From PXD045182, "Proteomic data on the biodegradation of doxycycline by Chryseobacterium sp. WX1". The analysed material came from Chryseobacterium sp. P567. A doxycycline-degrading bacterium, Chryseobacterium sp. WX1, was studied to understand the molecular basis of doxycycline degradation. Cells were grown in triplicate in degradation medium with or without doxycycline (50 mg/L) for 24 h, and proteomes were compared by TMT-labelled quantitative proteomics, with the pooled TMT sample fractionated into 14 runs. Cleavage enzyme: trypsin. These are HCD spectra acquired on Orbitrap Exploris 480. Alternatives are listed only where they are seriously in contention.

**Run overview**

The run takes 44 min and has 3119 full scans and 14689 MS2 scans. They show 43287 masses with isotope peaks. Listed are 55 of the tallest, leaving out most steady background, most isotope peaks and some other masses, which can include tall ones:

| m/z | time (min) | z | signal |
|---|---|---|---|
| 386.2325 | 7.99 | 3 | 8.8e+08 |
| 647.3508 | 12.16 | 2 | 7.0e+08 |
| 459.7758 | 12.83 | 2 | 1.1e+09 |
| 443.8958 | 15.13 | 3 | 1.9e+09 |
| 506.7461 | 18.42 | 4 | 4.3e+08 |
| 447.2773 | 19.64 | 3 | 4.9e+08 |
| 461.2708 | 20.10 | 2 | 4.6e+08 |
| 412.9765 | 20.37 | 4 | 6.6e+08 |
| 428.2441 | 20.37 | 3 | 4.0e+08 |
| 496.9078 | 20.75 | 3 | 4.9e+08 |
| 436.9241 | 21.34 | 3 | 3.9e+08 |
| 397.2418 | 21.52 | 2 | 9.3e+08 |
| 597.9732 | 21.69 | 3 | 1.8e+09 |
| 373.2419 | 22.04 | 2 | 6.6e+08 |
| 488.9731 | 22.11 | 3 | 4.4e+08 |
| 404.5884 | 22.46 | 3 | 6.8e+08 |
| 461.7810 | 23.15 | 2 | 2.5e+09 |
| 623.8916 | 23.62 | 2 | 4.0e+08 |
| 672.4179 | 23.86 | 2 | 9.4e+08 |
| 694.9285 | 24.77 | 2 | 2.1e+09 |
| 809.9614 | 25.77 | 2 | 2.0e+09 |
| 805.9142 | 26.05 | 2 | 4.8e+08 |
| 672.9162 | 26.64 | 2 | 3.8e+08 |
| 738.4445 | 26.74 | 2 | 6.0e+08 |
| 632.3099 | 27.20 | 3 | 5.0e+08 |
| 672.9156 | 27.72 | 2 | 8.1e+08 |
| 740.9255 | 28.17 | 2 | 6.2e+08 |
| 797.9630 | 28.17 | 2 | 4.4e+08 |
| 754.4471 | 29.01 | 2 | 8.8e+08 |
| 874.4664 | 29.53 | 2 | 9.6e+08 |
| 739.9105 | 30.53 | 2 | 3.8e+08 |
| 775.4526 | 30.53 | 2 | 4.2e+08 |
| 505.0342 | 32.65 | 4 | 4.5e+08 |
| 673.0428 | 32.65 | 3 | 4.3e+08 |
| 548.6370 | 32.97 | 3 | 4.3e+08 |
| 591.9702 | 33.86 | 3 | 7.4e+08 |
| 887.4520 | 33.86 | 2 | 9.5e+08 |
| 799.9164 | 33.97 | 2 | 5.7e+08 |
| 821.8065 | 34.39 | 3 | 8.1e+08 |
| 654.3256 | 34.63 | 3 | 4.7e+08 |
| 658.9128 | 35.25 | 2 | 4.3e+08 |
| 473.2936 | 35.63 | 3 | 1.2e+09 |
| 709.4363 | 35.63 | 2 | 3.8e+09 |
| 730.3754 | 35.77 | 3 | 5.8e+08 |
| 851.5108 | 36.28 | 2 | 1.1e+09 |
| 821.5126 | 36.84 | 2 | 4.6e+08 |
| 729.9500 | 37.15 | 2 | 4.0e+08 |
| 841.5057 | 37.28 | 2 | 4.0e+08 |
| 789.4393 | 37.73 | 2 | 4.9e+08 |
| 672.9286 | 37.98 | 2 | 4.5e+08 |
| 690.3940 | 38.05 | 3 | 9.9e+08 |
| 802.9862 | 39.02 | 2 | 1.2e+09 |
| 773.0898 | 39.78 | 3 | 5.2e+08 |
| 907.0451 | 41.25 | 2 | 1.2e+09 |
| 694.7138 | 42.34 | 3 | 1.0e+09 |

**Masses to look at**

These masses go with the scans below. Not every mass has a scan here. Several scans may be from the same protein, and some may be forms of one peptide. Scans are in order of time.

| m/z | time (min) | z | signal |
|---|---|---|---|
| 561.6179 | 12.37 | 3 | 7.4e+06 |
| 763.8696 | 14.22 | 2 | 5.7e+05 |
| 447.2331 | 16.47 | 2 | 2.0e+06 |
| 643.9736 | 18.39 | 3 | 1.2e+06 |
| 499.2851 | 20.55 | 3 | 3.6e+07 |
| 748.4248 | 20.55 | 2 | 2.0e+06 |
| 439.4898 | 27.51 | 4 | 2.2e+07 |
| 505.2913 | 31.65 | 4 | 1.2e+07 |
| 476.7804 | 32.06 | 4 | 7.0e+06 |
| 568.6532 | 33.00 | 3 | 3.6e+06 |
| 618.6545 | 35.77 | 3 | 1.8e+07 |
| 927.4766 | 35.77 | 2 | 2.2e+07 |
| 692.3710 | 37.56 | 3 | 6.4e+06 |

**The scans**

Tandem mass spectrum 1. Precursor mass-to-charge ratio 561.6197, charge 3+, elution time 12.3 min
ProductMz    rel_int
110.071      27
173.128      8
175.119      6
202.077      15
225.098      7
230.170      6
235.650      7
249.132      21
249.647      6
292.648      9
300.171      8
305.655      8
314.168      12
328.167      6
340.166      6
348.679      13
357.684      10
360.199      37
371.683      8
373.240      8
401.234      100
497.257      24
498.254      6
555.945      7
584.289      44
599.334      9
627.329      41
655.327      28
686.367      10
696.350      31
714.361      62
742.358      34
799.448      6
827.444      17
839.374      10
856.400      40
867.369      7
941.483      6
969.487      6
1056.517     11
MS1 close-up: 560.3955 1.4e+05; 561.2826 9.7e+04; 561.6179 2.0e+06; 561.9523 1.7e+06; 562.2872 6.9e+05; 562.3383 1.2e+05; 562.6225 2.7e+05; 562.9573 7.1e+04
Shortlist:
- [+229.1629]-GNPESLNSASHGAGR | confident, 99%
Source protein: 3'-phosphate/5'-hydroxy nucleic acid ligase (EU348_13455, A0A411DPA7, Chryseobacterium indologenes)
Labelled peaks: 401.23 b2; 714.36 b5; 584.29 y6; 627.33 b4; 856.40 y9; 360.20 y4; 742.36 y8; 696.35 b5-H2O; 655.33 y7; 110.07 imm. H; 497.26 y5; 249.13 y5 2+; 827.44 b6; 1056.52 y11; 839.37 y9-NH3; 686.37 a5; 599.33 a4; 292.65 y6 2+; 371.68 y8 2+; 373.24 a2; 225.10 int(SH); 555.95 p-NH3 3+; 799.45 a6; 175.12 y1; 969.49 y10; 941.48 b7; 230.17 whole tag; 328.17 y7 2+

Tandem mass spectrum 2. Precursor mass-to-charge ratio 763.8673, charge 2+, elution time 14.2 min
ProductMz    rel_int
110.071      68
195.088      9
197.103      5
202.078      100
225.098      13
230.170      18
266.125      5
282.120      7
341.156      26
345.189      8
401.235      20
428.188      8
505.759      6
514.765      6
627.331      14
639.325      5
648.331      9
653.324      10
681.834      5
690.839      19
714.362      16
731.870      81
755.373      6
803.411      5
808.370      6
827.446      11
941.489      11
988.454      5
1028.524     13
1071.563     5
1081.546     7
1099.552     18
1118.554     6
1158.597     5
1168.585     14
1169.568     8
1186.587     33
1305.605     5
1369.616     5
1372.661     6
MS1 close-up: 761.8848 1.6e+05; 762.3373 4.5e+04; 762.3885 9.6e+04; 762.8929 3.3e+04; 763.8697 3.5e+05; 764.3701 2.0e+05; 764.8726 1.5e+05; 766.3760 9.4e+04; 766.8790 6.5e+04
Against scan 1, the neutral mass is about 156.12 Da lighter. Recurring here: scan 1's b2, b4, b5, b6 and b7.
Shortlist:
- [+229.1629]-GNPESLNSASHGAG | fairly confident, 90%
Source protein: 3'-phosphate/5'-hydroxy nucleic acid ligase (EU348_13455, A0A411DPA7, Chryseobacterium indologenes)
Labelled peaks: 110.07 imm. H; 1186.59 b10; 341.16 y4; 401.24 b2; 690.84 b12 2+; 1099.55 b9; 230.17 whole tag; 714.36 b5; 627.33 b4; 1168.59 b10-H2O; 225.10 int(SH); 1028.52 b8; 941.49 b7; 827.45 b6; 653.32 b11-H2O 2+; 195.09 int(HG); 1169.57 b10-NH3; 428.19 y5; 282.12 int(SHG); 1081.55 b9-H2O; 266.13 int(HGA); 197.10 int(SH-CO); 681.83 b12-H2O 2+; 1158.60 a10; 1071.56 a9

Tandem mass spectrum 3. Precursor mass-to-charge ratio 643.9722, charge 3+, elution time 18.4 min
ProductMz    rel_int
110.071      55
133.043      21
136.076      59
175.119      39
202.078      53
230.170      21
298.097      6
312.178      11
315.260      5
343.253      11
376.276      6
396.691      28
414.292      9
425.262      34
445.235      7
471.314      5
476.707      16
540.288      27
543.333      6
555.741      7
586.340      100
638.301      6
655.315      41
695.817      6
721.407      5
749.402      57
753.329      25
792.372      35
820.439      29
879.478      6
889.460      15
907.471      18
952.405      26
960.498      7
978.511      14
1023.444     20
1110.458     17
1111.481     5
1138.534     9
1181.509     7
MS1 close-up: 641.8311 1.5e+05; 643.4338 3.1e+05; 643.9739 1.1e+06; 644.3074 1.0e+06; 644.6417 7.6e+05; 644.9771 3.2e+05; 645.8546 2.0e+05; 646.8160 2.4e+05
Shortlist:
- [+229.1629]-LAGDYASAC[+57.0215]HDDIHR | confident, 99%
Source protein: 3'-phosphate/5'-hydroxy nucleic acid ligase (EU348_13455, A0A411DPA7, Chryseobacterium indologenes)
Labelled peaks: 586.34 b4; 136.08 imm. Y; 749.40 b5; 110.07 imm. H; 655.32 y5; 175.12 y1; 792.37 y6; 425.26 y3; 820.44 b6; 396.69 y6 2+; 540.29 y4; 952.41 y7; 753.33 b12 2+; 133.04 imm. C(cam); 230.17 whole tag; 1023.44 y8; 907.47 b7; 476.71 y7 2+; 889.46 b7-H2O; 978.51 b8; 312.18 y2; 343.25 b1; 1138.53 b9; 414.29 b2; 960.50 b8-H2O; 1181.51 y10; 555.74 y9 2+; 298.10 int(C[+57.0215]H); 638.30 b10 2+; 879.48 a7; 695.82 b11 2+; 721.41 a5; 471.31 b3; 315.26 a1

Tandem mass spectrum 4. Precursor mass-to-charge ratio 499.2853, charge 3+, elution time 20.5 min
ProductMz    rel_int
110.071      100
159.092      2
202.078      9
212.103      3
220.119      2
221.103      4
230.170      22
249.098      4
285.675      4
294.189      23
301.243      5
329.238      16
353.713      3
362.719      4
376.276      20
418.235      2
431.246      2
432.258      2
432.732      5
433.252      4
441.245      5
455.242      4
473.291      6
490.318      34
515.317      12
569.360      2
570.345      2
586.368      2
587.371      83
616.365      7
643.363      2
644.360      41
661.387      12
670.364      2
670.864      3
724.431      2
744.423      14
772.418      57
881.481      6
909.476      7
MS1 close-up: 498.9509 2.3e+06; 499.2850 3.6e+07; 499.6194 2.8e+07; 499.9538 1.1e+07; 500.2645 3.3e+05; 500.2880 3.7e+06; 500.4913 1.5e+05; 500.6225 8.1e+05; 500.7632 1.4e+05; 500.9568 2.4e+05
Shortlist:
- [+229.1629]-VWEQHPNK[+229.1629] | confident, 99%
Source protein: N-acetyltransferase (EG352_00555, A0AAD0YQC6, Chryseobacterium indologenes)
Labelled peaks: 110.07 imm. H; 587.37 y3; 772.42 b4; 644.36 b3; 490.32 y2; 294.19 y3 2+; 230.17 whole tag; 376.28 y1; 329.24 b1; 744.42 a4; 515.32 b2; 909.48 b5; 616.37 a3; 473.29 y2-NH3; 881.48 a5; 301.24 a1; 362.72 y4 2+; 455.24 b5 2+; 285.68 y3-NH3 2+; 212.10 int(PN); 570.35 y3-NH3; 159.09 imm. W; 724.43 y4; 569.36 y3-H2O; 418.24 y5-NH3 2+

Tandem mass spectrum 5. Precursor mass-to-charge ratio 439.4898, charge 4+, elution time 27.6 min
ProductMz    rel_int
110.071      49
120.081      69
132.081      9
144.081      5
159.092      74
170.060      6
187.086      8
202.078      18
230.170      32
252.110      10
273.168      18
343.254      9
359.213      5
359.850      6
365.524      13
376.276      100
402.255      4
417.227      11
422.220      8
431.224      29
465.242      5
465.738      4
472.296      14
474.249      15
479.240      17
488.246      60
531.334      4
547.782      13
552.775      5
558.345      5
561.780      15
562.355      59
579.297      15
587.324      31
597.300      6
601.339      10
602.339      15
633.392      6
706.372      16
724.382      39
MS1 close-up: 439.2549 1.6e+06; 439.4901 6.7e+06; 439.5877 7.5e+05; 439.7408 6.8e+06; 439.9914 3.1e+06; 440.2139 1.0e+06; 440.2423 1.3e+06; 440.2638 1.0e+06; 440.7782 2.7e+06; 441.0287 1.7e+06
Shortlist:
- [+229.1629]-IEN[+0.9840]HHNFAWK[+229.1629] | confident, 99%
Source protein: 3'-phosphate/5'-hydroxy nucleic acid ligase (EU348_13455, A0A411DPA7, Chryseobacterium indologenes)
Labelled peaks: 376.28 y1; 159.09 imm. W; 120.08 imm. F; 488.25 b6 2+; 562.36 y2; 110.07 imm. H; 724.38 b4; 230.17 whole tag; 587.32 b3; 431.22 b5 2+; 273.17 y2-NH3 2+; 479.24 b6-H2O 2+; 706.37 b4-H2O; 561.78 b7 2+; 472.30 b2; 252.11 int(HN); 343.25 b1; 422.22 b5-H2O 2+; 633.39 y3; 597.30 b8 2+; 552.78 b7-H2O 2+

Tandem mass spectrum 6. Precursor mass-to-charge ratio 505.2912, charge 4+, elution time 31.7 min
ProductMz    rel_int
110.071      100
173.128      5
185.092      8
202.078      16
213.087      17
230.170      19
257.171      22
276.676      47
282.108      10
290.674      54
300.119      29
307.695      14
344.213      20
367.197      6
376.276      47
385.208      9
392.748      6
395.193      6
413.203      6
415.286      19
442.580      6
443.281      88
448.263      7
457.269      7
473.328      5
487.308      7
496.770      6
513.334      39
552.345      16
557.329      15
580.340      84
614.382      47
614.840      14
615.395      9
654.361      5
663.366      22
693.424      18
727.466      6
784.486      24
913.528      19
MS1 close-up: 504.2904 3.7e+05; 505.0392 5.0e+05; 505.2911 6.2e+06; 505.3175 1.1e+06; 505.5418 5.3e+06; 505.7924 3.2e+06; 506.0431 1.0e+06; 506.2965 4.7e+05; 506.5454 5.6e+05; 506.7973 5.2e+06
Shortlist:
- [+229.1629]-NVHIPDSIEGITHK[+229.1629] | confident, 99%
Source protein: Ribonucleoside-diphosphate reductase subunit alpha (EU348_05175, A0A411DJS0, Chryseobacterium indologenes)
Labelled peaks: 110.07 imm. H; 443.28 b2; 580.34 b3; 290.67 b3 2+; 376.28 y1; 614.38 y3; 513.33 y2; 300.12 int(PDS); 784.49 y5; 663.37 y10 2+; 257.17 y2 2+; 344.21 b1; 415.29 a2; 230.17 whole tag; 913.53 y6; 693.42 b4; 213.09 int(PD); 552.35 a3; 557.33 y8 2+; 614.84 y9 2+; 307.70 y3 2+; 282.11 int(PDS-H2O); 185.09 int(PD-CO); 457.27 y6 2+; 448.26 y6-H2O 2+; 392.75 y5 2+; 727.47 y4; 442.58 y10 3+; 413.20 int(IPDS); 496.77 b7 2+; 654.36 y10-H2O 2+

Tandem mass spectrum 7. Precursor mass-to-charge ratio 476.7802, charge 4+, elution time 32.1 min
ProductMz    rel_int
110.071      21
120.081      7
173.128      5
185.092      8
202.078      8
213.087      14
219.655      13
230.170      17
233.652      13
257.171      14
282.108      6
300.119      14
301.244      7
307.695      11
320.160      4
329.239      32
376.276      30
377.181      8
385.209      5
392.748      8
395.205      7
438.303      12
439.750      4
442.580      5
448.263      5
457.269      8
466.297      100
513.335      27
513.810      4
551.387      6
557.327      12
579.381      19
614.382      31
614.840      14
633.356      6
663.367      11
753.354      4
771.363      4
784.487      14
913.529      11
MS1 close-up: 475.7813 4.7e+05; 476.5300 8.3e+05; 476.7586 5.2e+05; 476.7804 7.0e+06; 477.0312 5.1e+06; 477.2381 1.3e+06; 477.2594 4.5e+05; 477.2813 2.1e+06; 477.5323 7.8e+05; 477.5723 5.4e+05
Relative to scan 6, the neutral mass is about 114.04 Da lighter. Shared peaks include scan 6's y5, y5 2+, y6, y6 2+, y8 2+, y9 2+, y10 2+ and y10 3+. Moved by the same mass, divided by the ion's charge: that scan's b2 to 329.24 (b1 here), b3 to 466.30 (b2 here), b3 2+ to 233.65 (b2 2+ here), b4 to 579.38 (b3 here), b7 2+ to 439.75 (b6 2+ here).
Shortlist:
- [+229.1629]-VHIPDSIEGITHK[+229.1629] | confident, 99%
Source protein: Ribonucleoside-diphosphate reductase subunit alpha (EU348_05175, A0A411DJS0, Chryseobacterium indologenes)
Labelled peaks: 466.30 b2; 329.24 b1; 614.38 y3; 376.28 y1; 513.34 y2; 110.07 imm. H; 579.38 b3; 230.17 whole tag; 300.12 int(PDS); 257.17 y2 2+; 614.84 y9 2+; 784.49 y5; 213.09 int(PD); 233.65 b2 2+; 438.30 a2; 557.33 y8 2+; 913.53 y6; 663.37 y10 2+; 307.70 y3 2+; 392.75 y5 2+; 457.27 y6 2+; 185.09 int(PD-CO); 301.24 a1; 282.11 int(PDS-H2O); 551.39 a3; 448.26 y6-H2O 2+; 442.58 y10 3+; 439.75 b6 2+; 513.81 y7 2+

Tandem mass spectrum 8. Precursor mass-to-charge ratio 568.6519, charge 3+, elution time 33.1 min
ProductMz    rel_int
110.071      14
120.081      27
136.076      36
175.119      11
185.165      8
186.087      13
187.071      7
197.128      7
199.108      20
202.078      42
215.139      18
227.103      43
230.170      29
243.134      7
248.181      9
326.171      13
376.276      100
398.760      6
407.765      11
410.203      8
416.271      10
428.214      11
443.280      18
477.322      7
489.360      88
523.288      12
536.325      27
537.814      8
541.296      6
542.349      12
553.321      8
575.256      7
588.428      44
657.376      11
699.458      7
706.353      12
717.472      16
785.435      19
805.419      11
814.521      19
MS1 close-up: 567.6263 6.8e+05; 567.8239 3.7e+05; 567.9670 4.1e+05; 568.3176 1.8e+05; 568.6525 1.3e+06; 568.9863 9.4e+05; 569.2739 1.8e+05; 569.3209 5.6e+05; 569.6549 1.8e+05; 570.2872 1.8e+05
Shortlist:
- ELANIYGEPEVLK[+229.1629] | confident, 99%
Source protein: Ribonucleoside-diphosphate reductase subunit alpha (EU348_05175, A0A411DJS0, Chryseobacterium indologenes)
Labelled peaks: 376.28 y1; 489.36 y2; 588.43 y3; 227.10 int(EP); 136.08 imm. Y; 230.17 whole tag; 199.11 int(EP-CO); 814.52 y5; 215.14 a2; 717.47 y4; 186.09 int(AN); 326.17 int(PEV); 523.29 b5-H2O; 407.77 y5 2+; 428.21 b4; 410.20 b4-H2O; 243.13 b2; 187.07 int(GE); 699.46 y4-H2O; 398.76 y5-H2O 2+; 541.30 b5

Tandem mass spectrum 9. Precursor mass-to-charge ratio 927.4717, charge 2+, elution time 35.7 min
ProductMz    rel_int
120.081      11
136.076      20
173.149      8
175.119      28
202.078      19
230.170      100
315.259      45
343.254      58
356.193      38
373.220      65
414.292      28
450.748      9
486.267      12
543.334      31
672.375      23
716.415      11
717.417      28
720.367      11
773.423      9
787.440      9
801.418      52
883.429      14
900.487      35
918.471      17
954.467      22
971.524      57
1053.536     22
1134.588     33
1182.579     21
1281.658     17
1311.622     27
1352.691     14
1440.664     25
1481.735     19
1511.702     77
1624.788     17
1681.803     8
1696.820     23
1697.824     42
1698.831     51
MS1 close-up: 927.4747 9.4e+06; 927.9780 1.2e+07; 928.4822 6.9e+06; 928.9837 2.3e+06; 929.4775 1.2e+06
Shortlist:
- [+229.1629]-IAEEEVAYFAEPTR | fairly confident, 90%
Source protein: N-acetyltransferase (EG352_00555, A0AAD0YQC6, Chryseobacterium indologenes)
Labelled peaks: 230.17 whole tag; 1511.70 y13; 373.22 y3; 343.25 b1; 971.52 b7; 801.42 b5; 315.26 a1; 356.19 y3-NH3; 900.49 b6; 1134.59 b8; 543.33 b3; 414.29 b2; 175.12 y1; 1311.62 y11; 1440.66 y12; 672.38 b4; 1053.54 y9; 954.47 y8; 1182.58 y10; 136.08 imm. Y; 1481.74 b11; 918.47 p-H2O 2+; 1281.66 b9; 883.43 y7; 1352.69 b10; 120.08 imm. F; 720.37 y6; 773.42 a5

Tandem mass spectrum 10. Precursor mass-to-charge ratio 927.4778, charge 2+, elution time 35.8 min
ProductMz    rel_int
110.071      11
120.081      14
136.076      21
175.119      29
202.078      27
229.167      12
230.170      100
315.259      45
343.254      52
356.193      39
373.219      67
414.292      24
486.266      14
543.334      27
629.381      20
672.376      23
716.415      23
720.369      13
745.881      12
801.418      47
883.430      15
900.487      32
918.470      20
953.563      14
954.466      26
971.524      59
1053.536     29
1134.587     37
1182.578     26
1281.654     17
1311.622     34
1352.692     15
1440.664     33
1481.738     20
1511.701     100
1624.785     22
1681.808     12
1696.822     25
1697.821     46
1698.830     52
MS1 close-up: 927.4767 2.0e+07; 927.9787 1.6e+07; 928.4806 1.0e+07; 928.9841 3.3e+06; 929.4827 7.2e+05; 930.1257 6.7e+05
Same precursor as scan 9 and at about the same time. The peaks in common include that scan's y6, y7, y8, y9, y10, y11, y12 and y13.
Shortlist:
- [+229.1629]-IAEEEVAYFAEPTR | confident, 99%
Source protein: N-acetyltransferase (EG352_00555, A0AAD0YQC6, Chryseobacterium indologenes)
Labelled peaks: 230.17 whole tag; 1511.70 y13; 373.22 y3; 971.52 b7; 343.25 b1; 801.42 b5; 315.26 a1; 356.19 y3-NH3; 1134.59 b8; 1311.62 y11; 1440.66 y12; 900.49 b6; 175.12 y1; 1053.54 y9; 543.33 b3; 1182.58 y10; 954.47 y8; 414.29 b2; 672.38 b4; 136.08 imm. Y; 918.47 p-H2O 2+; 1481.74 b11; 1281.65 b9; 1352.69 b10; 883.43 y7; 120.08 imm. F; 720.37 y6

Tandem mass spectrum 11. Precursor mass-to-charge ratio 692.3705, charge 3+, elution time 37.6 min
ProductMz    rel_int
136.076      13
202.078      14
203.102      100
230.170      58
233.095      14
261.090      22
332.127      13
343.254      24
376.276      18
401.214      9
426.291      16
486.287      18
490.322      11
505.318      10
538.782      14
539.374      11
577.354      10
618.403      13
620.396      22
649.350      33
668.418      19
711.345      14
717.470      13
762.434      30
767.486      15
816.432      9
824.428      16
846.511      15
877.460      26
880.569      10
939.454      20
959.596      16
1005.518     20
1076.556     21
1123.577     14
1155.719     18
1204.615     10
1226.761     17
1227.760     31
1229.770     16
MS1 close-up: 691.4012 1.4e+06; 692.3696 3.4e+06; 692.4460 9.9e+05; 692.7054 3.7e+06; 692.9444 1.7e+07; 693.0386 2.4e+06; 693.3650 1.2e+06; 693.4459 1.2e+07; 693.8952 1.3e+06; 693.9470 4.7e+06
Shortlist:
- [+229.1629]-QQYIDQAQSLNLQIPS | confident, 99%
Source protein: Ribonucleoside-diphosphate reductase subunit alpha (EU348_05175, A0A411DJS0, Chryseobacterium indologenes)
Labelled peaks: 203.10 y2; 230.17 whole tag; 649.35 b3; 762.43 b4; 877.46 b5; 1076.56 b7; 1005.52 b6; 486.29 b2; 136.08 imm. Y; 1204.62 b8

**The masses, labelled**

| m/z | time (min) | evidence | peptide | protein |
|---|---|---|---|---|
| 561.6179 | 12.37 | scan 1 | [+229.1629]-GNPESLNSASHGAGR | 3'-phosphate/5'-hydroxy nucleic acid ligase (A0A411DPA7) |
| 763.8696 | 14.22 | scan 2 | [+229.1629]-GNPESLNSASHGAG | 3'-phosphate/5'-hydroxy nucleic acid ligase (A0A411DPA7) |
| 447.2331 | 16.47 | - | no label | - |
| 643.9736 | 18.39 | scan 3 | [+229.1629]-LAGDYASAC[+57.0215]HDDIHR | 3'-phosphate/5'-hydroxy nucleic acid ligase (A0A411DPA7) |
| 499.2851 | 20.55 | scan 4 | [+229.1629]-VWEQHPNK[+229.1629] | N-acetyltransferase (A0AAD0YQC6) |
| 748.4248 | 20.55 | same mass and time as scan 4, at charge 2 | [+229.1629]-VWEQHPNK[+229.1629] | N-acetyltransferase (A0AAD0YQC6) |
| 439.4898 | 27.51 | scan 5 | [+229.1629]-IEN[+0.9840]HHNFAWK[+229.1629] | 3'-phosphate/5'-hydroxy nucleic acid ligase (A0A411DPA7) |
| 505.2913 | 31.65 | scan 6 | [+229.1629]-NVHIPDSIEGITHK[+229.1629] | Ribonucleoside-diphosphate reductase subunit alpha (A0A411DJS0) |
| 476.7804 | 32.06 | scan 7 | [+229.1629]-VHIPDSIEGITHK[+229.1629] | Ribonucleoside-diphosphate reductase subunit alpha (A0A411DJS0) |
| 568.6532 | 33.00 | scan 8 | ELANIYGEPEVLK[+229.1629] | Ribonucleoside-diphosphate reductase subunit alpha (A0A411DJS0) |
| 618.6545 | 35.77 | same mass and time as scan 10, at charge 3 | [+229.1629]-IAEEEVAYFAEPTR | N-acetyltransferase (A0AAD0YQC6) |
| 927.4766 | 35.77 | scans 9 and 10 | [+229.1629]-IAEEEVAYFAEPTR | N-acetyltransferase (A0AAD0YQC6) |
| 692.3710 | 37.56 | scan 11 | [+229.1629]-QQYIDQAQSLNLQIPS | Ribonucleoside-diphosphate reductase subunit alpha (A0A411DJS0) |

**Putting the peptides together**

- Scans 1, 2, 3 and 5: 4 peptides of 3'-phosphate/5'-hydroxy nucleic acid ligase (EU348_13455, A0A411DPA7, Chryseobacterium indologenes). These scans cover residues 303-317, 331-340 and 381-395 of its 463 residues.
- Scans 4, 9 and 10: 2 peptides of N-acetyltransferase (EG352_00555, A0AAD0YQC6, Chryseobacterium indologenes). These scans cover residues 36-43 and 149-162 of its 178 residues.
- Scans 6, 7, 8 and 11: 4 peptides of Ribonucleoside-diphosphate reductase subunit alpha (EU348_05175, A0A411DJS0, Chryseobacterium indologenes). These scans cover residues 85-98, 368-380 and 491-506 of its 552 residues.